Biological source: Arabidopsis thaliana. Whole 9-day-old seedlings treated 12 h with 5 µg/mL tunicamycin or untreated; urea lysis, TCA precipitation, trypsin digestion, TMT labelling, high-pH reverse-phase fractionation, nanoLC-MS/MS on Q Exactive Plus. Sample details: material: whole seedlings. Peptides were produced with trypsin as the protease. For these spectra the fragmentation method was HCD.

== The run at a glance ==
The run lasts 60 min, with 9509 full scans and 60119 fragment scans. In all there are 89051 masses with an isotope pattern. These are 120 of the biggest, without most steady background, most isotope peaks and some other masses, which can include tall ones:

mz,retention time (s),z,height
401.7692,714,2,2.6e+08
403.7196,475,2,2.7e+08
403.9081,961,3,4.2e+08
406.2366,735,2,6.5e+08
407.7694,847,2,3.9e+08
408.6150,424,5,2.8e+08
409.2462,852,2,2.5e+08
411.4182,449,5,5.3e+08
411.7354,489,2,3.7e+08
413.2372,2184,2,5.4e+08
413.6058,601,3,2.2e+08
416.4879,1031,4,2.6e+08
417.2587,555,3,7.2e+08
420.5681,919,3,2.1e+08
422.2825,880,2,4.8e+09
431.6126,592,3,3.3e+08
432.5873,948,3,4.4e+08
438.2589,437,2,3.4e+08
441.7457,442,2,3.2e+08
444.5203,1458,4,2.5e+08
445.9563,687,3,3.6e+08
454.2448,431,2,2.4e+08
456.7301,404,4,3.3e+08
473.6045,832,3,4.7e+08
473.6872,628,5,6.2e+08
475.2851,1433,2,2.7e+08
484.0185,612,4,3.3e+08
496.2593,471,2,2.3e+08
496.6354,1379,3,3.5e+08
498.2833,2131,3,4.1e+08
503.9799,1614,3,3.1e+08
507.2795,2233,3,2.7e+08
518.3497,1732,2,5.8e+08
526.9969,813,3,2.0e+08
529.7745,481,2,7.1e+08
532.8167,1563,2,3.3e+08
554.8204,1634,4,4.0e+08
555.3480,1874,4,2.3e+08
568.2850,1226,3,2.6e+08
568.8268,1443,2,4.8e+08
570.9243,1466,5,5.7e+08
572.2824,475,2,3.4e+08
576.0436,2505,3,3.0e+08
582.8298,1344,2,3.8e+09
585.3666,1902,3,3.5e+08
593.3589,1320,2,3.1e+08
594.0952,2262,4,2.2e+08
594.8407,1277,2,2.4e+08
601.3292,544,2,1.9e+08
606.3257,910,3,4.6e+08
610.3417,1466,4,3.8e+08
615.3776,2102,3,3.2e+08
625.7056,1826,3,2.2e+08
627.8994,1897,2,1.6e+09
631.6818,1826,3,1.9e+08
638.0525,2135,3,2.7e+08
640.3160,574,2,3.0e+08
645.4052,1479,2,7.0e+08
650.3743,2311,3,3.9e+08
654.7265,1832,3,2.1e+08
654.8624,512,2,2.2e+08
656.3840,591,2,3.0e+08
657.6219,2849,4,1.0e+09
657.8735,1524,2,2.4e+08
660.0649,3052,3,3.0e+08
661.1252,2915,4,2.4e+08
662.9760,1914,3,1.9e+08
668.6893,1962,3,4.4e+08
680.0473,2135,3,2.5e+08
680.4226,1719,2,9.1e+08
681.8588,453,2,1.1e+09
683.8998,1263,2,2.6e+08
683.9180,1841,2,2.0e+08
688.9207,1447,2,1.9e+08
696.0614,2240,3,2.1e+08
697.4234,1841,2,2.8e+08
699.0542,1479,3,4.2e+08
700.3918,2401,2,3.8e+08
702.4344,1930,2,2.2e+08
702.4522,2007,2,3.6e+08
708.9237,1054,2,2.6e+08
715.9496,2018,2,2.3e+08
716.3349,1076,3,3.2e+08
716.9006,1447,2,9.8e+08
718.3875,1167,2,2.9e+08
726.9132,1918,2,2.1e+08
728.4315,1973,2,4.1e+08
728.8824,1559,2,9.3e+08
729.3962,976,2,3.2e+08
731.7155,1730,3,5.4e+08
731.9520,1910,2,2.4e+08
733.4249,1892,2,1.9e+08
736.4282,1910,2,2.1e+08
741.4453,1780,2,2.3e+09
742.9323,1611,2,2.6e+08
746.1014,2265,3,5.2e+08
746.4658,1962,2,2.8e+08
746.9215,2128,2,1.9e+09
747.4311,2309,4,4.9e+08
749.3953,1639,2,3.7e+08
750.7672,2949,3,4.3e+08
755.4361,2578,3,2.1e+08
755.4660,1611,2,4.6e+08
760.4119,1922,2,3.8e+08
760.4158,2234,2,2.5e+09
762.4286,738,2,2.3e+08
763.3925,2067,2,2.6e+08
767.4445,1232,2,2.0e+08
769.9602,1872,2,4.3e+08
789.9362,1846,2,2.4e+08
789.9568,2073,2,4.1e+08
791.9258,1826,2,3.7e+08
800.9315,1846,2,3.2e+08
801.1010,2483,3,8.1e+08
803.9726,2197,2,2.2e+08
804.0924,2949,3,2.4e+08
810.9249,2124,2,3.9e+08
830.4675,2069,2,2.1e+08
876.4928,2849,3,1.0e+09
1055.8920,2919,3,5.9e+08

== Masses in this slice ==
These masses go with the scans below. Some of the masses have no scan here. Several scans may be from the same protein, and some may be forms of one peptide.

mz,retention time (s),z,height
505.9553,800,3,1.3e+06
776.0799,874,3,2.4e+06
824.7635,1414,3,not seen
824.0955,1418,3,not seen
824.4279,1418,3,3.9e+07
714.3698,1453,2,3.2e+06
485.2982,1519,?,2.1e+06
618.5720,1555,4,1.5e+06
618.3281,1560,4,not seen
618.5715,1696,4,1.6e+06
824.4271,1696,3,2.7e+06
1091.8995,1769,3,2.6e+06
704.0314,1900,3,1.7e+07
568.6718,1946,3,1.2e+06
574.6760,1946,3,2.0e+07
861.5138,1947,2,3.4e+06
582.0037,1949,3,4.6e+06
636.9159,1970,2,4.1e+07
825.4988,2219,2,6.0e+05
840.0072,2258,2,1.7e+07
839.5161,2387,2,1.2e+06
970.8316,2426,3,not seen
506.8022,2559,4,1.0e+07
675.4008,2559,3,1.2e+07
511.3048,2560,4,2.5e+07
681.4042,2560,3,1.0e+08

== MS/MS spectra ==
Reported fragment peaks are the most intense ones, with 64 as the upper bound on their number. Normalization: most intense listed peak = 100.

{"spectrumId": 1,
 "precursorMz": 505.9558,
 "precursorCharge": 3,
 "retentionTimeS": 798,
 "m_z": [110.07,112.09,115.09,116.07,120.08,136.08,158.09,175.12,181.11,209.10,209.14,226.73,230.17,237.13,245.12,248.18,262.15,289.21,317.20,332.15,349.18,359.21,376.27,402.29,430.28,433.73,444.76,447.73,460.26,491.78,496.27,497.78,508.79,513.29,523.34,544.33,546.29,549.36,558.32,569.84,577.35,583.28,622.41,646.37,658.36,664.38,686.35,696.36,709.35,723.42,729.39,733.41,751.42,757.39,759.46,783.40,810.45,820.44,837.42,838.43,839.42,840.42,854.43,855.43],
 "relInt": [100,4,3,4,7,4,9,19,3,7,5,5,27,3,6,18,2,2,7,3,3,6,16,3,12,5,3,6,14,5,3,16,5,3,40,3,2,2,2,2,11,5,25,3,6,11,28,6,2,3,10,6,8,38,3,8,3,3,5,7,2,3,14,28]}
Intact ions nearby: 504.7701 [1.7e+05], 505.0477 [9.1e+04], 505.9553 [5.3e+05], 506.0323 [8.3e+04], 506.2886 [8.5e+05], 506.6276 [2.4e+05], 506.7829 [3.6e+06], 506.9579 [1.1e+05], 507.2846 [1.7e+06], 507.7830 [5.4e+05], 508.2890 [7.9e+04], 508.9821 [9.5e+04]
Interpretation: [TMT6plex]-ETPEAHVFK[TMT6plex]
Confidence: secure, 99%
Also possible: none in contention
Annotation: imm H = 110.07 | y(2) = 523.34 | b(5) = 757.39 | b(4) = 686.35 | whole tag = 230.17 | y(3) = 622.41 | y(1) = 376.27 | b(2) = 460.26 | a(5) = 729.39 | imm F = 120.08 | int. AH = 209.10 | b(6)++ = 447.73 | a(4) = 658.36 | b(1) = 359.21 | int. HV-CO = 209.14 | int. AH-CO = 181.11 | y(4) = 759.46 | int. HV = 237.13

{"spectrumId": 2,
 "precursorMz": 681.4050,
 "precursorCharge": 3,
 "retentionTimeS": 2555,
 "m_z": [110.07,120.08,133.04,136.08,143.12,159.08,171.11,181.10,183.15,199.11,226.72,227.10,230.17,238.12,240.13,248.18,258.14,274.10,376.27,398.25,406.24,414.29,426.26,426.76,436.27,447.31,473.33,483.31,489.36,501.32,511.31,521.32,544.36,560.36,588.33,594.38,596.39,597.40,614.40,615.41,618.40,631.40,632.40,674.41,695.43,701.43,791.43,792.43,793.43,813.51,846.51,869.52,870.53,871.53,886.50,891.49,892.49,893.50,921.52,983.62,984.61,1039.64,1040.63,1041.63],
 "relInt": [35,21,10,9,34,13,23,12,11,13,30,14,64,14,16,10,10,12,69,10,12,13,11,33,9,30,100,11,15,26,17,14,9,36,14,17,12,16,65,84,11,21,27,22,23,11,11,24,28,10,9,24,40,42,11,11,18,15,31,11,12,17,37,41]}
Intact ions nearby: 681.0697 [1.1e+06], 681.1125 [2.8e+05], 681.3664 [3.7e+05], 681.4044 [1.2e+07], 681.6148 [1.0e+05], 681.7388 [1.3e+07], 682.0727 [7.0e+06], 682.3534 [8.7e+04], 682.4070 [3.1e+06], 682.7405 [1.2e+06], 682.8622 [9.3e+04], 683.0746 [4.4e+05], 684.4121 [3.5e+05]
Interpretation: [TMT6plex]-ALSLPTGLGIVC[Carbamidomethyl]ASPK[TMT6plex]
Confidence: secure, 99%
Also possible: none in contention
Annotation: y(2) = 473.33 | y(1) = 376.27 | b(4) = 614.40 | whole tag = 230.17 | y(3) = 560.36 | b(3) = 501.32 | b(7) = 869.52 | y(4) = 631.40 | b(9) = 1039.64 | b(2) = 414.29 | b(4)-H2O = 596.39 | y(5) = 791.43 | b(3)-H2O = 483.31 | imm C(cam) = 133.04

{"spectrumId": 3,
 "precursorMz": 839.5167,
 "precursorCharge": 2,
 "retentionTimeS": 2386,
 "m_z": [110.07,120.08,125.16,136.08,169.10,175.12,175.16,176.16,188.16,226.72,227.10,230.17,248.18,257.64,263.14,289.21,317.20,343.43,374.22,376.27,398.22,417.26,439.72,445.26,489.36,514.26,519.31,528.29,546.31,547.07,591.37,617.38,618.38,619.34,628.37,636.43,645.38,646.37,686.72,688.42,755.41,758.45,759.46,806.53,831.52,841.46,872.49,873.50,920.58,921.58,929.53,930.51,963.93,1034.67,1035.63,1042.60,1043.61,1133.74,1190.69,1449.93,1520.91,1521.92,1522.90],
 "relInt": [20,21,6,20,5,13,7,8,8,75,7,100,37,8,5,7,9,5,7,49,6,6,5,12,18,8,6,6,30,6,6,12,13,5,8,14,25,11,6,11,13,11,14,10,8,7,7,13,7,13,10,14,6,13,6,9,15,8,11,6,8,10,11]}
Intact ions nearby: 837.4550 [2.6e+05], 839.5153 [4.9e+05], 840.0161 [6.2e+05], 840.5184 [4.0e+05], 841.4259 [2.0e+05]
Interpretation: [TMT6plex]-SGATVINGLFLK[TMT6plex]
Confidence: secure, 99%
Also possible: none in contention
Annotation: whole tag = 230.17 | y(1) = 376.27 | b(4) = 546.31 | b(5) = 645.38 | imm F = 120.08 | y(2) = 489.36 | y(3) = 636.43 | b(3) = 445.26 | y(9)++ = 617.38 | b(5) isotope = 646.37 | b(6) = 758.45 | b(8) = 929.53 | y(5) = 806.53 | b(1) = 317.20 | b(9) = 1042.60 | y(6) = 920.58 | a(1) = 289.21 | b(2) = 374.22 | b(7) = 872.49 | a(3) = 417.26 | b(4)-H2O = 528.29

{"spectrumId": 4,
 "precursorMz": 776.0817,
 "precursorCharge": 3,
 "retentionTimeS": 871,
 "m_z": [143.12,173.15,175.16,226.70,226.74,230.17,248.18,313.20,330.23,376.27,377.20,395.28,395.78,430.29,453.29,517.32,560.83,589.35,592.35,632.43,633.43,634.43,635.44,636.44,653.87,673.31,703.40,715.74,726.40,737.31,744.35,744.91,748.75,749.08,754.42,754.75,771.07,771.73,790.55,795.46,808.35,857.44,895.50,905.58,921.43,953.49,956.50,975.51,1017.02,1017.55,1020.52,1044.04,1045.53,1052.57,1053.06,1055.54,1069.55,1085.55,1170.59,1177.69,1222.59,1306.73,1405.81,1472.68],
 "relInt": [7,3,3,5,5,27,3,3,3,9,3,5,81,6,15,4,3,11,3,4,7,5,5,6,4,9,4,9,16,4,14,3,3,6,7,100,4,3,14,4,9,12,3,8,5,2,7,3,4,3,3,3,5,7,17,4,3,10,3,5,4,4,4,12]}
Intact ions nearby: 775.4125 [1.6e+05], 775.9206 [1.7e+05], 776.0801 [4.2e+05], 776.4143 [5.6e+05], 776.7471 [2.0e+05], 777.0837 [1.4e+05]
Interpretation: [TMT6plex]-M[Oxidation]C[Carbamidomethyl]AEAIVEGSQN[Deamidated]GK[TMT6plex]K[TMT6plex]
Confidence: secure, 99%
Also possible: none in contention
Annotation: precursor-CH4SO+++ = 754.75 | y(3)++ = 395.78 | whole tag = 230.17 | y(4)++ = 453.29 | b(5)-CH4SO = 744.35 | y(3) = 790.55 | b(12)-CH4SO = 1472.68 | b(6)-CH4SO = 857.44 | y(7)++ = 589.35 | b(8)-CH4SO = 1085.55 | b(4)-CH4SO = 673.31 | y(1) = 376.27 | b(5) = 808.35 | y(4) = 905.58 | b(7)-CH4SO = 956.50 | b(6) = 921.43 | y(7) = 1177.69 | y(8)++ = 653.87 | y(8) = 1306.73 | y(11)++ = 795.46 | y(9)++ = 703.40 | b(4) = 737.31 | y(9) = 1405.81 | y(5)++ = 517.32 | y(14)++ = 975.51 | y(13)++ = 895.50 | b(1) = 377.20 | y(6)++ = 560.83

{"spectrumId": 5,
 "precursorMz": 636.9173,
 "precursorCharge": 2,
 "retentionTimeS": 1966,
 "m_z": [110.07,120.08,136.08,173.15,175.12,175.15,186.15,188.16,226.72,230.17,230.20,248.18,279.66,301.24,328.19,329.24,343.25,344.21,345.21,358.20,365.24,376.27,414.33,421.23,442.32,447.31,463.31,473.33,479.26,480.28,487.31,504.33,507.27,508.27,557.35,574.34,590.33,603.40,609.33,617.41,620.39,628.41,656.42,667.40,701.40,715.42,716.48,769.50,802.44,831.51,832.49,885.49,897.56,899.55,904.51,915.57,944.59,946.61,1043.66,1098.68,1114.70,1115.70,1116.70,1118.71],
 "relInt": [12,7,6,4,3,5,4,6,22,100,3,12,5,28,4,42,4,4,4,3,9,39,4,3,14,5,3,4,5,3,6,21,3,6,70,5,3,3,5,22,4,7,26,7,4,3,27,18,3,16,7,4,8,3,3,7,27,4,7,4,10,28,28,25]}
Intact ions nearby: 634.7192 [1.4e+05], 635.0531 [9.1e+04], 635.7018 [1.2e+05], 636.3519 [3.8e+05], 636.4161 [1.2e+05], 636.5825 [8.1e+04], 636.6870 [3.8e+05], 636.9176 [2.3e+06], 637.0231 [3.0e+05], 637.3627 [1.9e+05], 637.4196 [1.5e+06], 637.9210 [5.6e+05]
Interpretation: [TMT6plex]-VLDVLQK[TMT6plex]
Confidence: secure, 99%
Also possible: none in contention
Annotation: whole tag = 230.17 | b(3) = 557.35 | b(1) = 329.24 | y(1) = 376.27 | a(1) = 301.24 | y(4) = 716.48 | y(6) = 944.59 | b(4) = 656.42 | y(3) = 617.41 | y(2) = 504.33 | b(5) = 769.50 | y(5) = 831.51 | b(2) = 442.32 | b(6) = 897.56 | precursor-NH3++ = 628.41 | y(2)-NH3 = 487.31 | a(2) = 414.33 | int. LDV = 328.19

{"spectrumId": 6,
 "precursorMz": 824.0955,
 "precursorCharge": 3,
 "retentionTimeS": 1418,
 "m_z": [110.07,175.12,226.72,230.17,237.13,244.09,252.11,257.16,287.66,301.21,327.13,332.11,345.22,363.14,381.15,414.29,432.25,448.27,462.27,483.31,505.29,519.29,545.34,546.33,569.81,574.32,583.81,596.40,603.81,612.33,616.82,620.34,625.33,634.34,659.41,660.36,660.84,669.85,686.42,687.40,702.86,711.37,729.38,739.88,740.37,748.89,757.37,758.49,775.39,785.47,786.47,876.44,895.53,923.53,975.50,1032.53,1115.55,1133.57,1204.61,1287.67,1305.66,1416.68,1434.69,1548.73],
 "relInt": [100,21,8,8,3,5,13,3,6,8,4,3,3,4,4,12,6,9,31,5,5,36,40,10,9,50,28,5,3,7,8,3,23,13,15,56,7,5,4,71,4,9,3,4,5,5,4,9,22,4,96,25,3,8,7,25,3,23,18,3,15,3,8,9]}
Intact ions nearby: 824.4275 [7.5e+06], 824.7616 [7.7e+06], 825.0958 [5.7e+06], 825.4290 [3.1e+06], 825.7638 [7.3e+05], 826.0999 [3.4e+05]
Interpretation: [TMT6plex]-AIC[Carbamidomethyl]IVHNETATGVTNDISAVR
Confidence: secure, 99%
Also possible: none in contention
Annotation: imm H = 110.07 | b(5) = 786.47 | b(4) = 687.40 | y(6) = 660.36 | b(3) = 574.32 | y(5) = 545.34 | b(7)++ = 519.29 | b(6)++ = 462.27 | b(8)++ = 583.81 | b(9)-H2O++ = 625.33 | y(1) = 175.12 | a(4) = 659.41 | int. HN = 252.11 | b(9)++ = 634.34 | b(2) = 414.29 | y(5) isotope = 546.33 | b(11)-H2O++ = 711.37 | b(6) = 923.53 | whole tag = 230.17 | b(1) = 301.21 | b(10)-H2O++ = 660.84 | y(4) = 432.25 | b(10)++ = 669.85 | int. NE = 244.09 | b(12)-NH3++ = 740.37 | b(12)++ = 748.89 | int. HNE = 381.15 | b(12)-H2O++ = 739.88 | int. HNE-H2O = 363.14 | int. VH = 237.13 | y(2)-NH3 = 257.16 | y(14)-NH3 = 1416.68 | a(6) = 895.53 | y(3) = 345.22

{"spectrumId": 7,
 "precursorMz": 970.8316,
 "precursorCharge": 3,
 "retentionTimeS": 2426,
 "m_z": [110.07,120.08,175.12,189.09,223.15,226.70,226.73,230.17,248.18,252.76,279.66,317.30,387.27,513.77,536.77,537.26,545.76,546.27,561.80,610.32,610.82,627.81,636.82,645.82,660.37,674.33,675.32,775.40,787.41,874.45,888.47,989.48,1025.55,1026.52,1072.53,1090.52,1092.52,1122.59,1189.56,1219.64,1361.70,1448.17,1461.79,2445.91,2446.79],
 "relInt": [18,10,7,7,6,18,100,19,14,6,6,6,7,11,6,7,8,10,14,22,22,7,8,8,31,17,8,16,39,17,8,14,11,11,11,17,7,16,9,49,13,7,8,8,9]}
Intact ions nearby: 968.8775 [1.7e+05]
Interpretation: [TMT6plex]-EEWISN[Deamidated]TVTAVMVPPHIDGSEIVR as its M+1 isotope
Confidence: probable, 90%
Also possible: none in contention
Annotation: y(11) = 1219.64 | b(4) = 787.41 | y(6) = 660.37 | y(11)++ isotope = 610.82 | y(11)++ = 610.32 | whole tag = 230.17 | imm H = 110.07 | b(5) = 874.45 | b(3) = 674.33 | b(7) = 1090.52 | y(10) = 1122.59 | y(7) = 775.40 | y(10)++ = 561.80 | b(6) = 989.48 | b(10) = 1361.70 | b(7)-H2O = 1072.53 | y(9) = 1025.55 | b(8) = 1189.56 | y(8) = 888.47 | y(3) = 387.27 | y(1) = 175.12

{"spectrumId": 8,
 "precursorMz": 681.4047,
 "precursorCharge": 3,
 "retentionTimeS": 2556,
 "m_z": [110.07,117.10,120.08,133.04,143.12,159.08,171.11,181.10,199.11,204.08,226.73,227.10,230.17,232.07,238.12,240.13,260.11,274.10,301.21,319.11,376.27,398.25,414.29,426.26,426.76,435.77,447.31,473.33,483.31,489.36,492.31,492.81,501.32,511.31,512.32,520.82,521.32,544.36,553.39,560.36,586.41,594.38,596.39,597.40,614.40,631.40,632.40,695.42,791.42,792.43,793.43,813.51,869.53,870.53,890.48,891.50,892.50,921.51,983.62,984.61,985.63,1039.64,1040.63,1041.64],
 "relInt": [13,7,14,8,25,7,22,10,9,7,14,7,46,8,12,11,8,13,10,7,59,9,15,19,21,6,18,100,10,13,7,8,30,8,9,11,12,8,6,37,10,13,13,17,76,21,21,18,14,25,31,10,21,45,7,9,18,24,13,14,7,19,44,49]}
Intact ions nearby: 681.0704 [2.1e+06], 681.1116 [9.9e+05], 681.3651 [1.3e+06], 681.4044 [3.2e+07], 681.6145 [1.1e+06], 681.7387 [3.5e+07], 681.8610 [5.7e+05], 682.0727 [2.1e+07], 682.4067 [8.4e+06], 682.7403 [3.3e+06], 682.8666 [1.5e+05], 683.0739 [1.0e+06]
The same precursor as scan 2 and at about the same time. Recurring here: scan 2's b(4), b(7), b(9), y(1), y(2), y(3), y(4) and y(5).
Interpretation: [TMT6plex]-ALSLPTGLGIVC[Carbamidomethyl]ASPK[TMT6plex]
Confidence: secure, 99%
Also possible: none in contention
Annotation: y(2) = 473.33 | b(4) = 614.40 | y(1) = 376.27 | whole tag = 230.17 | y(3) = 560.36 | b(3) = 501.32 | b(7) = 869.53 | y(4) = 631.40 | b(9) = 1039.64 | b(2) = 414.29 | y(5) = 791.42 | b(4)-H2O = 596.39 | b(1) = 301.21 | a(4) = 586.41 | b(3)-H2O = 483.31 | imm C(cam) = 133.04 | int. C[Carbamidomethyl]AS = 319.11 | y(6) = 890.48

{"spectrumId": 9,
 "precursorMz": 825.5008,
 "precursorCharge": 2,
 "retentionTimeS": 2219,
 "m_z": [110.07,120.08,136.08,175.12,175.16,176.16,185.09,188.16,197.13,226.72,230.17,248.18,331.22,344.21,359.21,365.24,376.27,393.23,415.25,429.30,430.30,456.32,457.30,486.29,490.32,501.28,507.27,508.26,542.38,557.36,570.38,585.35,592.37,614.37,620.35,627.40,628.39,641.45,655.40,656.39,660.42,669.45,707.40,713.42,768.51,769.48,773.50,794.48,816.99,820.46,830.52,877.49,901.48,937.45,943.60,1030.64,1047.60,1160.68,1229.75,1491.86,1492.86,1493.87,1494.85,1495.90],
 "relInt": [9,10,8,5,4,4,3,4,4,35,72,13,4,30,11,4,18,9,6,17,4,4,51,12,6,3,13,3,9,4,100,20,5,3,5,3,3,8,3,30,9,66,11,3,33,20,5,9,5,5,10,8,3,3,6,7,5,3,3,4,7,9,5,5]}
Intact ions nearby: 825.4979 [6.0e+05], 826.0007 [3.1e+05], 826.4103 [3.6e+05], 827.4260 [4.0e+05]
Interpretation: [TMT6plex]-YNLSLGLGLNK[TMT6plex]
Confidence: secure, 99%
Also possible: none in contention
Annotation: whole tag = 230.17 | y(1) = 376.27 | b(2) = 507.27 | b(4) = 707.40 | y(6) = 830.52 | b(1) = 393.23 | y(4) = 660.42 | b(6) = 877.49 | imm Y = 136.08 | y(8) = 1030.64 | y(2) = 490.32 | y(7) = 943.60 | b(3) = 620.35 | a(3) = 592.37 | b(8) = 1047.60 | precursor-NH3++ = 816.99 | y(5) = 773.50 | b(5) = 820.46 | a(1) = 365.24 | b(9) = 1160.68

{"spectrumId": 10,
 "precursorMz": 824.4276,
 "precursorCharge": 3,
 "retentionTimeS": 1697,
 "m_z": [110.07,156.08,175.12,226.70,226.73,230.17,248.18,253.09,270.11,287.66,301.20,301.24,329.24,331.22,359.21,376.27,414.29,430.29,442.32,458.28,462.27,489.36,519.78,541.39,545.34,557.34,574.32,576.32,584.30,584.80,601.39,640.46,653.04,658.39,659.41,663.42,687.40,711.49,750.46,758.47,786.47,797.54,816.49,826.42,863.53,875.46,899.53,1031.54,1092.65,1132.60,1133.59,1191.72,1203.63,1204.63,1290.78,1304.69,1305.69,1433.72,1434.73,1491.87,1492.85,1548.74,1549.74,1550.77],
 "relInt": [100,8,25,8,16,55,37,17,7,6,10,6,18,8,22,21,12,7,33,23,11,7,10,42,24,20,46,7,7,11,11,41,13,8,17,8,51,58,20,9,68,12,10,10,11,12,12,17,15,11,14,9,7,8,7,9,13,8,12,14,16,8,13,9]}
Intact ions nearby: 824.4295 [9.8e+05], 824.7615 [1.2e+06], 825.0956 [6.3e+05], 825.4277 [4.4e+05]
Compared with scan 6, the neutral mass is about 1.00 Da heavier. The peaks in common include scan 6's b(1), b(2), b(3), b(4), b(5), b(6)++, y(1) and y(5). Moved by the same mass, divided by the ion's charge: scan 6's b(7)++ to 519.78, b(8)++ to 584.30.
Interpretation: [TMT6plex]-AIC[Carbamidomethyl]IVHN[Deamidated]ETATGVTNDISAVR
Confidence: secure, 99%
Also possible: none in contention
Annotation: imm H = 110.07 | b(5) = 786.47 | whole tag = 230.17 | b(4) = 687.40 | b(3) = 574.32 | y(1) = 175.12 | y(5) = 545.34 | a(4) = 659.41 | y(10) = 1031.54 | y(11) isotope = 1133.59 | y(15) isotope = 1549.74 | y(13) isotope = 1305.69 | y(8) = 875.46 | b(2) = 414.29 | y(14) isotope = 1434.73 | y(11) = 1132.60 | b(6)++ = 462.27 | b(1) = 301.20 | b(7)++ = 519.78 | y(15) 2nd isotope = 1550.77 | y(13) = 1304.69 | a(5) = 758.47 | y(15) = 1548.74 | y(12) isotope = 1204.63 | y(14) = 1433.72 | b(8)++ = 584.30 | y(12) = 1203.63

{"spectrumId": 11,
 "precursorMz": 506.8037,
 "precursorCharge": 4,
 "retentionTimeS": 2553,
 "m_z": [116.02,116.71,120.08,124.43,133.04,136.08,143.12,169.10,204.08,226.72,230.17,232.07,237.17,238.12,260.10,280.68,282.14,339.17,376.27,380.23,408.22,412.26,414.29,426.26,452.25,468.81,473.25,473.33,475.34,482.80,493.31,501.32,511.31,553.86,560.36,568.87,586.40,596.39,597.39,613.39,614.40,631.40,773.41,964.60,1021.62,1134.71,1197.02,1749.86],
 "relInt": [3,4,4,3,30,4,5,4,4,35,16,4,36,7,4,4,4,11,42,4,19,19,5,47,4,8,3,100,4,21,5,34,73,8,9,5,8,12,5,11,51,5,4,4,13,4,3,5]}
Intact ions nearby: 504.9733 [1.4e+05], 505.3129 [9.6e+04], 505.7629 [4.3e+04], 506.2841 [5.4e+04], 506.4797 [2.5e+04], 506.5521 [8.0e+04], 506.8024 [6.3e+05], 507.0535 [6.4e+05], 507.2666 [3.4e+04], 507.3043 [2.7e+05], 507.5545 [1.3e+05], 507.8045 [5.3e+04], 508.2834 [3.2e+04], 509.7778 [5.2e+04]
Against scan 8, this peptide measures about 18.01 Da lighter. Shared peaks include that scan's b(2), b(3), b(4), y(1), y(2), y(3) and y(4). Shifted by that mass: scan 8's b(9) to 1021.62.
Interpretation: [TMT6plex]-ALSLPT[Dehydrated]GLGIVC[Carbamidomethyl]ASPK[TMT6plex]
Confidence: probable, 85%
Also possible: anything else - outside chance, 15%
Annotation: y(2) = 473.33 | b(4) = 614.40 | y(1) = 376.27 | y(2)++ = 237.17 | b(3) = 501.32 | imm C(cam) = 133.04 | int. PT[Dehydrated]GLG = 408.22 | whole tag = 230.17 | b(9) = 1021.62 | b(4)-H2O = 596.39 | y(4)-H2O = 613.39 | y(3) = 560.36 | a(4) = 586.40 | int. PT[Dehydrated]G = 238.12 | y(4) = 631.40 | b(4)-H2O isotope = 597.39 | b(2) = 414.29 | int. C[Carbamidomethyl]A-CO = 204.08 | b(10) = 1134.71 | y(3)++ = 280.68 | y(5)-H2O = 773.41 | b(8) = 964.60 | int. C[Carbamidomethyl]A = 232.07 | int. VC[Carbamidomethyl] = 260.10

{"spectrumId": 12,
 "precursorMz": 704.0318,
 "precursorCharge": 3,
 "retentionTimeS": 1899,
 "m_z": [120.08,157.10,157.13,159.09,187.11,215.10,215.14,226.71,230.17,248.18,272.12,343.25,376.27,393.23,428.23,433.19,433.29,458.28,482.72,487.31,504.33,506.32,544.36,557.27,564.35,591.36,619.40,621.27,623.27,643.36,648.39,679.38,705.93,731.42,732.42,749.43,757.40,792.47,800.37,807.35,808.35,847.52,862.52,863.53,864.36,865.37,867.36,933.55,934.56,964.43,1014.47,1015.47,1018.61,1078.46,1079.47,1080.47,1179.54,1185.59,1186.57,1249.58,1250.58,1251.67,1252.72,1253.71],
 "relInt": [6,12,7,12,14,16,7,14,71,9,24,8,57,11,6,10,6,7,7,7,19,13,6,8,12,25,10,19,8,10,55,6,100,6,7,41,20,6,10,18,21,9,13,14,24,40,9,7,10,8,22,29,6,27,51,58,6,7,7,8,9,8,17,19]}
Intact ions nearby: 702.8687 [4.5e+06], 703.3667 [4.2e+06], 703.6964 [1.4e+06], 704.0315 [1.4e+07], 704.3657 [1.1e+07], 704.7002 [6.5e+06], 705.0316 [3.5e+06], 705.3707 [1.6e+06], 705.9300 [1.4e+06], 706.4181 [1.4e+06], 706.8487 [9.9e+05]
Interpretation: [TMT6plex]-M[Oxidation]DEWGVDVALTGSQK[TMT6plex]
Confidence: secure, 99%
Also possible: none in contention
Annotation: whole tag = 230.17 | y(1) = 376.27 | y(4) = 648.39 | y(5) = 749.43 | b(7) = 1078.46 | y(3) = 591.36 | int. GVD = 272.12 | b(5) = 864.36 | b(7)-CH4SO = 1014.47 | y(2) = 504.33 | b(3) = 621.27 | b(4) = 807.35 | y(6) isotope = 863.53 | y(6) = 862.52 | imm W = 159.09 | b(5)-CH4SO = 800.37 | b(3)-CH4SO = 557.27 | y(7) = 933.55 | y(2)-NH3 = 487.31 | y(7)-H2O++ = 458.28 | b(2)-CH4SO = 428.23 | y(5)-H2O = 731.42

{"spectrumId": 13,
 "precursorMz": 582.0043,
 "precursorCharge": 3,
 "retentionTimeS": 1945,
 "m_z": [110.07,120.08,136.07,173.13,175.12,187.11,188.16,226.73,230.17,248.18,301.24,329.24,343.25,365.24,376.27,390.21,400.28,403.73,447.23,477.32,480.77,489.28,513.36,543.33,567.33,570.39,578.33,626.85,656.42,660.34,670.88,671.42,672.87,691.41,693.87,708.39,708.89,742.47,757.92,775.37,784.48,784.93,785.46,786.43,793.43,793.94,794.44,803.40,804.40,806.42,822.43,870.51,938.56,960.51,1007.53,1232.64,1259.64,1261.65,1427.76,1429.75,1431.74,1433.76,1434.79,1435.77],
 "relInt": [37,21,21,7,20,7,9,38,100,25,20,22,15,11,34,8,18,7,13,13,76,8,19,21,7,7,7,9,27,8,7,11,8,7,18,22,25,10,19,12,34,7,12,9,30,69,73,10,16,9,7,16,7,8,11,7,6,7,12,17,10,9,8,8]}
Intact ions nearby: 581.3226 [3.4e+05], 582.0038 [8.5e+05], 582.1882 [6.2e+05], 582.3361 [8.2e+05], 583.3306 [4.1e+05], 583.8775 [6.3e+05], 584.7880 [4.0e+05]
Interpretation: no reliable match

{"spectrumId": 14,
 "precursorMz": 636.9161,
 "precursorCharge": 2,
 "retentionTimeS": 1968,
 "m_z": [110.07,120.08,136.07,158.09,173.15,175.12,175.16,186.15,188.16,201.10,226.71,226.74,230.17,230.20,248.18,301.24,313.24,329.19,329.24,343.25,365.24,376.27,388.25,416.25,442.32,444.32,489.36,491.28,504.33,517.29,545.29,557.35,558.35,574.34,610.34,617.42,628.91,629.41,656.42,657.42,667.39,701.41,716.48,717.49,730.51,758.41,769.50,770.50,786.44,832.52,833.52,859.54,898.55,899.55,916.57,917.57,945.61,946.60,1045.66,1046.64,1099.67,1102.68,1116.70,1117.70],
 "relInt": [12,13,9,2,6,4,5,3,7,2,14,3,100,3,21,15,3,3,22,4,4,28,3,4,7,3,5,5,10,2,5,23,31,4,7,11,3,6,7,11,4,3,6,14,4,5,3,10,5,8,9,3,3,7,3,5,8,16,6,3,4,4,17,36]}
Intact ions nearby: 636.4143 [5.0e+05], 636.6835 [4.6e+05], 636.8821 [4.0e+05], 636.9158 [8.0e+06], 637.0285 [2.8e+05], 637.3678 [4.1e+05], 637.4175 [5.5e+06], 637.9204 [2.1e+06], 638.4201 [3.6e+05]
Same precursor as scan 5 and at about the same time. Recurring here: that scan's b(2), b(3), b(4), b(5), y(1), y(2), y(3) and y(4).
Interpretation: [TMT6plex]-VLDVLQK[TMT6plex]
Confidence: secure, 99%
Also possible: none in contention
Annotation: whole tag = 230.17 | y(1) = 376.27 | b(3) = 557.35 | b(1) = 329.24 | a(1) = 301.24 | y(3) = 617.42 | y(2) = 504.33 | b(4) = 656.42 | b(2) = 442.32 | y(4) = 716.48 | b(5) = 769.50

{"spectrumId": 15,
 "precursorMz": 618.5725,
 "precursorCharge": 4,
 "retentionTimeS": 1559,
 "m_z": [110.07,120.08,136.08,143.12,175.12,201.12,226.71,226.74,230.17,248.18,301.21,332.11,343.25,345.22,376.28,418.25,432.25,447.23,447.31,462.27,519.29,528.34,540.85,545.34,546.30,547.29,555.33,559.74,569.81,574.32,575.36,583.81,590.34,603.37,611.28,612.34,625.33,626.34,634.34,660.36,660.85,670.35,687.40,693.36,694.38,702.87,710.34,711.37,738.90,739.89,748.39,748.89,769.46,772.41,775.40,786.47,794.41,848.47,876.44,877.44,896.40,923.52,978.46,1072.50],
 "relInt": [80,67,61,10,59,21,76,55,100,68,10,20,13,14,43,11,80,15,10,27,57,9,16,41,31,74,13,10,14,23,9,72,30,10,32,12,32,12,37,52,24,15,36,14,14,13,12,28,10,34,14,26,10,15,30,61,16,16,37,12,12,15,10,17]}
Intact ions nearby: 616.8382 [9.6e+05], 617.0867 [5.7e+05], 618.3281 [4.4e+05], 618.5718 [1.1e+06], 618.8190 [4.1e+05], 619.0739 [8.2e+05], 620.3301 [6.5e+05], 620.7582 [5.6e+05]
The same neutral mass as scan 10, at another charge, but 2 min earlier. A modification may sit on another residue here, which would move the fragments between the two sites. Shared peaks include scan 10's b(1), b(3), b(4), b(5), b(6)++, y(1) and y(5).
Interpretation: [TMT6plex]-AIC[Carbamidomethyl]IVHNETATGVTN[Deamidated]DISAVR
Confidence: probable, 90%
Also possible: none in contention
Annotation: whole tag = 230.17 | imm H = 110.07 | y(4) = 432.25 | b(8)++ = 583.81 | b(5) = 786.47 | y(1) = 175.12 | b(7)++ = 519.29 | y(6) = 660.36 | y(5) = 545.34 | b(9)++ = 634.34 | y(8) = 876.44 | b(4) = 687.40 | b(12)-H2O++ = 739.89 | b(9)-H2O++ = 625.33 | y(7) = 775.40 | b(11)-H2O++ = 711.37 | b(6)++ = 462.27 | b(12)++ = 748.89 | b(10)-H2O++ = 660.85 | b(3) = 574.32 | int. VT = 201.12 | int. TN[Deamidated]D = 332.11 | b(6) = 923.52 | y(3) = 345.22 | y(8) isotope = 877.44 | b(1) = 301.21

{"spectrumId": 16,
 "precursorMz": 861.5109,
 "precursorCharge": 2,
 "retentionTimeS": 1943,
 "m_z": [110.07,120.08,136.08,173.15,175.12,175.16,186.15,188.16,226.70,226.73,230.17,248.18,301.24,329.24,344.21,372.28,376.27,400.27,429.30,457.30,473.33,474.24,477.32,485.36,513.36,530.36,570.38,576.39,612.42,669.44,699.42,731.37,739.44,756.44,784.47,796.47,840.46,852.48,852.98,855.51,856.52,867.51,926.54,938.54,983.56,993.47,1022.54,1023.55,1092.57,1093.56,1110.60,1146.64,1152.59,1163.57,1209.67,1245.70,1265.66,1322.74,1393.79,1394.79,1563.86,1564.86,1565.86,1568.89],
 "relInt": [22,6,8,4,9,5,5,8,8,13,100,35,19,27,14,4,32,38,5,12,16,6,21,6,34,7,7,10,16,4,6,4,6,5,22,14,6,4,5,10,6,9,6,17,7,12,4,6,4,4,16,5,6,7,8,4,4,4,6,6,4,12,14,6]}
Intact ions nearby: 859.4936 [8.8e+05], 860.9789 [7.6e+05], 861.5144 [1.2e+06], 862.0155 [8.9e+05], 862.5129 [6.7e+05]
Interpretation: [TMT6plex]-VALVGDAAGYVTK[TMT6plex]
Confidence: secure, 99%
Also possible: none in contention
Annotation: whole tag = 230.17 | b(2) = 400.27 | b(3) = 513.36 | y(1) = 376.27 | b(1) = 329.24 | b(6) = 784.47 | y(2) = 477.32 | a(1) = 301.24 | y(7) = 938.54 | b(4) = 612.42 | y(9) = 1110.60 | y(5) = 796.47 | y(3) = 576.39 | b(7) = 855.51 | y(6) = 867.51 | imm Y = 136.08 | y(10) = 1209.67 | b(9) = 983.56 | a(3) = 485.36 | y(4) = 739.44 | y(12) isotope = 1394.79 | y(12) = 1393.79 | b(7) isotope = 856.52 | b(8) = 926.54 | precursor-NH3++ = 852.98 | b(10) = 1146.64 | y(11) = 1322.74 | b(5) = 669.44 | b(11) = 1245.70 | y(9)-NH3 = 1093.56 | y(9)-H2O = 1092.57 | a(2) = 372.28

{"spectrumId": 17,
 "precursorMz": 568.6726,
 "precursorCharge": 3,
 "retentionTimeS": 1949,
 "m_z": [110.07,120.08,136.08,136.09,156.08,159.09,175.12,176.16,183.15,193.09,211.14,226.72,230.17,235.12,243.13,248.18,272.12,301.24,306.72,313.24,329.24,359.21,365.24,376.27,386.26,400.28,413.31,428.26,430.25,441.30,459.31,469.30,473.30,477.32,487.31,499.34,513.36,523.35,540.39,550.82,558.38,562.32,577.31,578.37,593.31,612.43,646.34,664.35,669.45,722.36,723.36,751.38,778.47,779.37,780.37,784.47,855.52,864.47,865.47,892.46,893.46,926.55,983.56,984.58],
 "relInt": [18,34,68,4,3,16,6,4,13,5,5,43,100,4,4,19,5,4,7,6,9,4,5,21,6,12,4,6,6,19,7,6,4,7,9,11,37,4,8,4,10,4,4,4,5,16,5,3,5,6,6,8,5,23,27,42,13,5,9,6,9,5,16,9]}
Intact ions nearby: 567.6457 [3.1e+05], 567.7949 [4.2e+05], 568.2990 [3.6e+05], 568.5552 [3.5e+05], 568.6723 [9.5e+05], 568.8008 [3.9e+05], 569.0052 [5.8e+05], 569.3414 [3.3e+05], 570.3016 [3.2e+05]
Compared with scan 16, the neutral mass is about 18.01 Da lighter. The peaks in common include scan 16's b(3), b(4), b(5), b(6), b(7), b(8), b(9) and y(1). Moved by the same mass: scan 16's y(2) to 459.31, y(3) to 558.38, y(5) to 778.47.
Interpretation: [TMT6plex]-VALVGDAAGYVT[Dehydrated]K[TMT6plex]
Confidence: probable, 85%
Also possible: anything else - outside chance, 15%
Annotation: whole tag = 230.17 | imm Y = 136.08 | b(6) = 784.47 | b(3) = 513.36 | y(1) = 376.27 | y(2)-H2O = 441.30 | b(4) = 612.43 | b(9) = 983.56 | b(7) = 855.52 | b(2) = 400.28 | y(3) = 558.38 | b(9) isotope = 984.58 | b(1) = 329.24 | y(2) = 459.31 | b(8) = 926.55 | b(5) = 669.45 | y(5) = 778.47 | int. VGD = 272.12 | a(1) = 301.24

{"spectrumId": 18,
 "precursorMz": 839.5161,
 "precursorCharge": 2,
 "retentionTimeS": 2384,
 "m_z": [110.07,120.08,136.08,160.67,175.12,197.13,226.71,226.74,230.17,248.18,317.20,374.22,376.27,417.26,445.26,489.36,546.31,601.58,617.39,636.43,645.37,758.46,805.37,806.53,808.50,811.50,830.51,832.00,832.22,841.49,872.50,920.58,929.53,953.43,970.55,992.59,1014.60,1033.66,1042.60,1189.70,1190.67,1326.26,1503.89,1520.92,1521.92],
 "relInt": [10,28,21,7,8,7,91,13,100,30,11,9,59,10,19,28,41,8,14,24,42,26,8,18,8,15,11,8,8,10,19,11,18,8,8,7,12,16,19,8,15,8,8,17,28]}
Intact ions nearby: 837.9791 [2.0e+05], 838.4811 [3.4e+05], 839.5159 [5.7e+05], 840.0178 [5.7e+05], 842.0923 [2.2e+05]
Same precursor as scan 3 and at about the same time. The peaks in common include that scan's b(8), b(9), y(1), y(2), y(3), y(5), y(6) and y(9)++.
Interpretation: [TMT6plex]-SGATVINGLFLK[TMT6plex]
Confidence: secure, 99%
Also possible: none in contention
Annotation: whole tag = 230.17 | y(1) = 376.27 | b(5) = 645.37 | b(4) = 546.31 | y(2) = 489.36 | imm F = 120.08 | b(6) = 758.46 | y(3) = 636.43 | b(7) = 872.50 | b(3) = 445.26 | b(9) = 1042.60 | b(8) = 929.53 | y(5) = 806.53 | y(7) = 1033.66 | y(9)++ = 617.39 | a(9) = 1014.60 | precursor-H2O++ = 830.51 | b(1) = 317.20 | y(6) = 920.58 | a(3) = 417.26 | b(2) = 374.22 | b(10) = 1189.70

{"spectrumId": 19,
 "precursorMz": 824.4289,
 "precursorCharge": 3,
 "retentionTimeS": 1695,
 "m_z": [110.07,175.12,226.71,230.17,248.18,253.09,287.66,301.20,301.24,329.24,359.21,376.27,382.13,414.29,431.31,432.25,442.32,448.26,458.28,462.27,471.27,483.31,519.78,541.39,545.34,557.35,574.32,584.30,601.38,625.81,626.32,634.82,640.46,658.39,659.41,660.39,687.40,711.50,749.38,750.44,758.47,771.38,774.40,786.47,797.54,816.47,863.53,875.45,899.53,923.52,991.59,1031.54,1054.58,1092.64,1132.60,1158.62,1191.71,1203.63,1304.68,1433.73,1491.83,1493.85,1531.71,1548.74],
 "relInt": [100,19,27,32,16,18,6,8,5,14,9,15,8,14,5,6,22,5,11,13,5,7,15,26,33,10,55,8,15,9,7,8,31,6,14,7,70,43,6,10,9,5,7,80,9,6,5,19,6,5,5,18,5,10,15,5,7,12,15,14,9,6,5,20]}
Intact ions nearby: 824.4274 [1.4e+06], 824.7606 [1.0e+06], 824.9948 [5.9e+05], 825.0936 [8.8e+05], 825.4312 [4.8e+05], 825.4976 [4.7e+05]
The same precursor as scan 10 and at about the same time. Shared peaks include scan 10's y(5), y(8), y(10), y(11), y(12), y(13), y(14) and y(15).
Interpretation: [TMT6plex]-AIC[Carbamidomethyl]IVHN[Deamidated]ETATGVTNDISAVR
Confidence: secure, 99%
Also possible: none in contention
Annotation: imm H = 110.07 | b(5) = 786.47 | b(4) = 687.40 | b(3) = 574.32 | y(5) = 545.34 | whole tag = 230.17 | y(15) = 1548.74 | y(1) = 175.12 | y(8) = 875.45 | y(10) = 1031.54 | int. HN[Deamidated] = 253.09 | b(7)++ = 519.78 | y(11) = 1132.60 | y(13) = 1304.68 | a(4) = 659.41 | b(2) = 414.29 | y(14) = 1433.73 | b(6)++ = 462.27 | y(12) = 1203.63 | b(9)-H2O++ = 625.81 | a(5) = 758.47 | b(9)++ = 634.82 | b(8)++ = 584.30 | b(1) = 301.20 | int. HN[Deamidated]E = 382.13 | y(7) = 774.40 | b(9)-NH3++ = 626.32 | y(4) = 432.25 | b(12)++ = 749.38 | y(15)-NH3 = 1531.71 | b(6) = 923.52

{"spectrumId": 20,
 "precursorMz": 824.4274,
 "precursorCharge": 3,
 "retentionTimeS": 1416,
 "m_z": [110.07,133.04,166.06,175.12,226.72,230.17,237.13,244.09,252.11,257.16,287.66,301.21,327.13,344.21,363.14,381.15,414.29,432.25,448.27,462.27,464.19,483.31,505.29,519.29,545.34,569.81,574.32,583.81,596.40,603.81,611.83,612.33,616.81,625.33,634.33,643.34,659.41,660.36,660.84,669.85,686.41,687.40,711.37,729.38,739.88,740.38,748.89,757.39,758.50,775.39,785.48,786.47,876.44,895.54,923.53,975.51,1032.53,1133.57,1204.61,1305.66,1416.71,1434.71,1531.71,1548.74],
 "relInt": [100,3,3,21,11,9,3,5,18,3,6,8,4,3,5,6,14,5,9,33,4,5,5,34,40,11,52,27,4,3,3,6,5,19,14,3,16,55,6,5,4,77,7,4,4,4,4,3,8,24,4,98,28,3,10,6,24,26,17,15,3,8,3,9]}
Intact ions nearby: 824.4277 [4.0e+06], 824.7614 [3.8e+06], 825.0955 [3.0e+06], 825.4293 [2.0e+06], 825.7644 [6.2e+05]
Same neutral mass as scan 15, in a different charge state, but 2 min earlier. The peaks in common include that scan's b(9)++, b(12)++, y(1), y(4), y(5), y(6), y(7) and y(8).
Interpretation: [TMT6plex]-AIC[Carbamidomethyl]IVHNETATGVTN[Deamidated]DISAVR
Confidence: secure, 99%
Also possible: none in contention
Annotation: imm H = 110.07 | b(5) = 786.47 | b(4) = 687.40 | y(6) = 660.36 | b(3) = 574.32 | y(5) = 545.34 | b(7)++ = 519.29 | b(6)++ = 462.27 | y(8) = 876.44 | b(8)++ = 583.81 | y(11) = 1133.57 | y(7) = 775.39 | y(10) = 1032.53 | y(1) = 175.12 | b(9)-H2O++ = 625.33 | int. HN = 252.11 | y(12) = 1204.61 | a(4) = 659.41 | y(13) = 1305.66 | b(2) = 414.29 | b(9)++ = 634.33 | b(6) = 923.53 | whole tag = 230.17 | y(15) = 1548.74 | b(1) = 301.21 | y(14) = 1434.71 | b(11)-H2O++ = 711.37 | y(9) = 975.51 | int. HNE = 381.15 | b(10)-H2O++ = 660.84 | b(10)++ = 669.85 | y(4) = 432.25 | int. NE = 244.09 | int. HNE-H2O = 363.14 | b(12)++ = 748.89 | b(12)-NH3++ = 740.38 | b(12)-H2O++ = 739.88 | y(7)-H2O = 757.39 | y(2)-NH3 = 257.16 | int. VH = 237.13 | a(6) = 895.54 | y(15)-NH3 = 1531.71 | y(6)-NH3 = 643.34 | imm C(cam) = 133.04

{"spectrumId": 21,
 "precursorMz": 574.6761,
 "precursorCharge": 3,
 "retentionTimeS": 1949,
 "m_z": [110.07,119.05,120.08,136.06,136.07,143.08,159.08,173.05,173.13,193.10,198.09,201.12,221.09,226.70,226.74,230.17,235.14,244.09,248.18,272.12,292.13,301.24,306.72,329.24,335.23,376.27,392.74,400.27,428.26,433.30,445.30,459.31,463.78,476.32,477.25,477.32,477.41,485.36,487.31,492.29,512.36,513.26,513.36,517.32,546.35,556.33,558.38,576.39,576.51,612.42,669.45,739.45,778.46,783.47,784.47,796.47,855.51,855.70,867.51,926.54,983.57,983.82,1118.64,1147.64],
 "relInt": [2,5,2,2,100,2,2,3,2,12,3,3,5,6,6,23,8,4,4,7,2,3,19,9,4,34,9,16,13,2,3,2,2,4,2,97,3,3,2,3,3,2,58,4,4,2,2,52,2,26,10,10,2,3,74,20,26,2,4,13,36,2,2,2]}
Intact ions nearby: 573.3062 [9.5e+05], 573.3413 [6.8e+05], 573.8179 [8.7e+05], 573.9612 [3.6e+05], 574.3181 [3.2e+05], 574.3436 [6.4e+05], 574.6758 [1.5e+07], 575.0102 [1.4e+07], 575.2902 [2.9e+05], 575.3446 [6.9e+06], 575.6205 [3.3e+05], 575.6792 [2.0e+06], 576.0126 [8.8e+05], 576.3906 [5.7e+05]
The same neutral mass as scan 16, at another charge and at about the same time. Shared peaks include scan 16's b(8), b(9), y(1), y(2), y(3), y(4), y(5) and y(6).
Interpretation: [TMT6plex]-VALVGDAAGYVTK[TMT6plex]
Confidence: secure, 99%
Also possible: none in contention
Annotation: imm Y = 136.07 | y(2) = 477.32 | b(6) = 784.47 | b(3) = 513.36 | y(3) = 576.39 | b(9) = 983.57 | y(1) = 376.27 | b(4) = 612.42 | b(7) = 855.51 | whole tag = 230.17 | y(5) = 796.47 | b(2) = 400.27 | b(8) = 926.54 | int. GY-CO = 193.10 | b(5) = 669.45 | y(4) = 739.45 | b(1) = 329.24 | int. VGD = 272.12 | int. GY = 221.09 | int. GDA = 244.09 | y(6) = 867.51 | int. GD = 173.05 | int. VT = 201.12 | a(1) = 301.24 | a(3) = 485.36 | int. AGY = 292.13 | y(3)-H2O = 558.38 | y(2)-H2O = 459.31 | int. AA = 143.08 | int. VT-CO = 173.13 | y(5)-H2O = 778.46

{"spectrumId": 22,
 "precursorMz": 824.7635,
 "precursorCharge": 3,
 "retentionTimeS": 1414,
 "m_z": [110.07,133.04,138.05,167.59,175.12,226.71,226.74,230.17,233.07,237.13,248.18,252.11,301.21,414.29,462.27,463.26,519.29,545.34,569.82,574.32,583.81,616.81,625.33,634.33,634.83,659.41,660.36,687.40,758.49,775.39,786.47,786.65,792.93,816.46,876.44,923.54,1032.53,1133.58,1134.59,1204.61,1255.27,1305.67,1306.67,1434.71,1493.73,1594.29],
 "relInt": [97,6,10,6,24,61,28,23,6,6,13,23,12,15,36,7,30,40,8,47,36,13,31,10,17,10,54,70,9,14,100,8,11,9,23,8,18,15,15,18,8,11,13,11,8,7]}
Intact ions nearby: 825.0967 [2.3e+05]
Interpretation: [TMT6plex]-AIC[Carbamidomethyl]IVHNETATGVTN[Deamidated]DISAVR as its M+1 isotope
Confidence: probable, 90%
Also possible: none in contention
Annotation: b(5) = 786.47 | imm H = 110.07 | b(4) = 687.40 | y(6) = 660.36 | b(3) = 574.32 | y(5) = 545.34 | b(8)++ = 583.81 | b(6)++ = 462.27 | b(9)-H2O++ = 625.33 | b(7)++ = 519.29 | y(1) = 175.12 | int. HN = 252.11 | y(8) = 876.44 | whole tag = 230.17 | y(10) = 1032.53 | y(12) = 1204.61 | b(9)++ isotope = 634.83 | y(11) = 1133.58 | y(11) isotope = 1134.59 | b(2) = 414.29 | y(7) = 775.39 | y(13) isotope = 1306.67 | b(1) = 301.21 | y(14) = 1434.71 | y(13) = 1305.67 | b(9)++ = 634.33 | a(4) = 659.41 | b(6) = 923.54 | imm C(cam) = 133.04 | int. VH = 237.13

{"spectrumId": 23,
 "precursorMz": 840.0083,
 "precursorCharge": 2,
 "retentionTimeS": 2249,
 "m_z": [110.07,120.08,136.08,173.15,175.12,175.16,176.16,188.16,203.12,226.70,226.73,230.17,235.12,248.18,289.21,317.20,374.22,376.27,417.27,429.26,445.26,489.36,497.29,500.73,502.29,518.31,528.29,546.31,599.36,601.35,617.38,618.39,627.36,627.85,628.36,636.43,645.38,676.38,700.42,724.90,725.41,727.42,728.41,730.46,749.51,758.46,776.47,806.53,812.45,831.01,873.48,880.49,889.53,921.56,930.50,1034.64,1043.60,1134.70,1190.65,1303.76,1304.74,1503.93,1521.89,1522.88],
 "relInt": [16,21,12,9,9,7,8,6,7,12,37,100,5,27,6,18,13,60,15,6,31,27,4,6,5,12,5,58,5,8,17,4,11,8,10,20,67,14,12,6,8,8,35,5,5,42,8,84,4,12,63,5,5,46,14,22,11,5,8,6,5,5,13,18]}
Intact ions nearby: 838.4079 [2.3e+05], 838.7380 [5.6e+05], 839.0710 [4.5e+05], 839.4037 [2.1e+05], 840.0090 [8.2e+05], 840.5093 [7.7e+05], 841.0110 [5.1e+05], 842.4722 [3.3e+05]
Against scan 3, the neutral mass is about 0.98 Da heavier. Shared peaks include scan 3's b(3), b(4), b(5), b(6), y(1), y(2), y(3) and y(5). Shifted by that mass: that scan's b(7) to 873.48, b(8) to 930.50, y(6) to 921.56.
Interpretation: [TMT6plex]-SGATVIN[Deamidated]GLFLK[TMT6plex]
Confidence: secure, 99%
Also possible: none in contention
Annotation: whole tag = 230.17 | y(5) = 806.53 | b(5) = 645.38 | b(7) = 873.48 | y(1) = 376.27 | b(4) = 546.31 | y(6) = 921.56 | b(6) = 758.46 | b(3) = 445.26 | y(2) = 489.36 | y(7) = 1034.64 | imm F = 120.08 | y(3) = 636.43 | b(1) = 317.20 | a(5) = 617.38 | a(3) = 417.27 | b(8) = 930.50 | b(2) = 374.22 | a(4) = 518.31 | precursor-H2O++ = 831.01 | b(5)-H2O = 627.36 | b(10) = 1190.65 | a(1) = 289.21 | b(4)-H2O = 528.29 | a(6) = 730.46 | y(4) = 749.51

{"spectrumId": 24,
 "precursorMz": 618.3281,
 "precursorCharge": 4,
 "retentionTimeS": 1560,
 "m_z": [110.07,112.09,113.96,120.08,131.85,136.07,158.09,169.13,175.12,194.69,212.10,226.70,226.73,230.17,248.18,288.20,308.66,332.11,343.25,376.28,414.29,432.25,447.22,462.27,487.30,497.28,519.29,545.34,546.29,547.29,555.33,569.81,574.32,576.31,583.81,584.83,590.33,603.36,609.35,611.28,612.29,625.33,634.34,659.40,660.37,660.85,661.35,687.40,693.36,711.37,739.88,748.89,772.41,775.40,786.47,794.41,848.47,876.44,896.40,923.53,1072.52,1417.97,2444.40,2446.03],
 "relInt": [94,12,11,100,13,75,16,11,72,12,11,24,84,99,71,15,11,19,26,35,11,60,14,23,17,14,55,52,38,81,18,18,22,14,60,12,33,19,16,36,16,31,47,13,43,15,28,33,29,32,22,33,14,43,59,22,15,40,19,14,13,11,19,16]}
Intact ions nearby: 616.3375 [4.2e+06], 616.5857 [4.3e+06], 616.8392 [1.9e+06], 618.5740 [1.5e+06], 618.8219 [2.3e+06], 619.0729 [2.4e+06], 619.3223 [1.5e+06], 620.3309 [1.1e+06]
The same neutral mass as scan 6, at another charge, but 2 min later. Recurring here: that scan's b(7)++, b(8)++, b(9)++, b(12)++, y(1), y(4), y(5) and y(6).
Interpretation: [TMT6plex]-AIC[Carbamidomethyl]IVHNETATGVTNDISAVR
Confidence: secure, 98%
Also possible: none in contention
Annotation: whole tag = 230.17 | imm H = 110.07 | y(1) = 175.12 | b(8)++ = 583.81 | y(4) = 432.25 | b(5) = 786.47 | b(7)++ = 519.29 | y(5) = 545.34 | b(9)++ = 634.34 | y(6) = 660.37 | b(12)++ = 748.89 | b(4) = 687.40 | b(11)-H2O++ = 711.37 | b(9)-H2O++ = 625.33 | b(10)-NH3++ = 661.35 | b(6)++ = 462.27 | b(12)-H2O++ = 739.88 | b(3) = 574.32 | y(1)-NH3 = 158.09 | b(10)-H2O++ = 660.85 | b(6) = 923.53 | a(4) = 659.40 | imm R-NH3 = 112.09 | b(2) = 414.29

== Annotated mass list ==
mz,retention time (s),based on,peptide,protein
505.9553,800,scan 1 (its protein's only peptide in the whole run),[TMT6plex]-ETPEAHVFK[TMT6plex],HSP17.4A (or a close relative) (rests on one peptide)
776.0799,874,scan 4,[TMT6plex]-M[Oxidation]C[Carbamidomethyl]AEAIVEGSQN[Deamidated]GK[TMT6plex]K[TMT6plex],CHLP
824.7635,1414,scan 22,[TMT6plex]-AIC[Carbamidomethyl]IVHNETATGVTN[Deamidated]DISAVR as its M+1 isotope,AGT1
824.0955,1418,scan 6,[TMT6plex]-AIC[Carbamidomethyl]IVHNETATGVTNDISAVR,AGT1
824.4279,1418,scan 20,[TMT6plex]-AIC[Carbamidomethyl]IVHNETATGVTN[Deamidated]DISAVR,AGT1
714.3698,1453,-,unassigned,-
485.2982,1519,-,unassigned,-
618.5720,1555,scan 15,[TMT6plex]-AIC[Carbamidomethyl]IVHNETATGVTN[Deamidated]DISAVR,AGT1
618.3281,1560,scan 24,[TMT6plex]-AIC[Carbamidomethyl]IVHNETATGVTNDISAVR,AGT1
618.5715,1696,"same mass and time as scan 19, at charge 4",[TMT6plex]-AIC[Carbamidomethyl]IVHN[Deamidated]ETATGVTNDISAVR,AGT1
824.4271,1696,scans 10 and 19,[TMT6plex]-AIC[Carbamidomethyl]IVHN[Deamidated]ETATGVTNDISAVR,AGT1
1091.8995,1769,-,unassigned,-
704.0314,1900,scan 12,[TMT6plex]-M[Oxidation]DEWGVDVALTGSQK[TMT6plex],AGT1
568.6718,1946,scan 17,[TMT6plex]-VALVGDAAGYVT[Dehydrated]K[TMT6plex],CHLP
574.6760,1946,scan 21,[TMT6plex]-VALVGDAAGYVTK[TMT6plex],CHLP
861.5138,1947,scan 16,[TMT6plex]-VALVGDAAGYVTK[TMT6plex],CHLP
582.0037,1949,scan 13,unassigned,-
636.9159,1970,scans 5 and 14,[TMT6plex]-VLDVLQK[TMT6plex],CHLP (or a close relative)
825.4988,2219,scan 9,[TMT6plex]-YNLSLGLGLNK[TMT6plex],AGT1
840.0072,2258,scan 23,[TMT6plex]-SGATVIN[Deamidated]GLFLK[TMT6plex],CHLP
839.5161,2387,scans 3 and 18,[TMT6plex]-SGATVINGLFLK[TMT6plex],CHLP
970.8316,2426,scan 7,[TMT6plex]-EEWISN[Deamidated]TVTAVMVPPHIDGSEIVR as its M+1 isotope,AGT1
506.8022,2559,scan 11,[TMT6plex]-ALSLPT[Dehydrated]GLGIVC[Carbamidomethyl]ASPK[TMT6plex],AGT1
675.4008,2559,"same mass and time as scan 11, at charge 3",[TMT6plex]-ALSLPT[Dehydrated]GLGIVC[Carbamidomethyl]ASPK[TMT6plex],AGT1
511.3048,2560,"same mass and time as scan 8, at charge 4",[TMT6plex]-ALSLPTGLGIVC[Carbamidomethyl]ASPK[TMT6plex],AGT1
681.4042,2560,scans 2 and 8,[TMT6plex]-ALSLPTGLGIVC[Carbamidomethyl]ASPK[TMT6plex],AGT1

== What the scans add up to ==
- Scans 2, 6, 7, 8, 9, 10, 11, 12, 15, 19, 20, 22 and 24: 5 peptides of Serine--glyoxylate aminotransferase (AGT1, Q56YA5). These scans cover residues 140-160, 187-217, 301-324 and 330-340 of its 401 residues.
- Scans 3, 4, 5, 14, 16, 17, 18, 21 and 23: 4 peptides of Geranylgeranyl diphosphate reductase, chloroplastic (CHLP, Q9CA67). These scans cover residues 161-172, 328-340, 355-369 and 393-399 of its 467 residues. 1 of the peptides could also come from a close relative.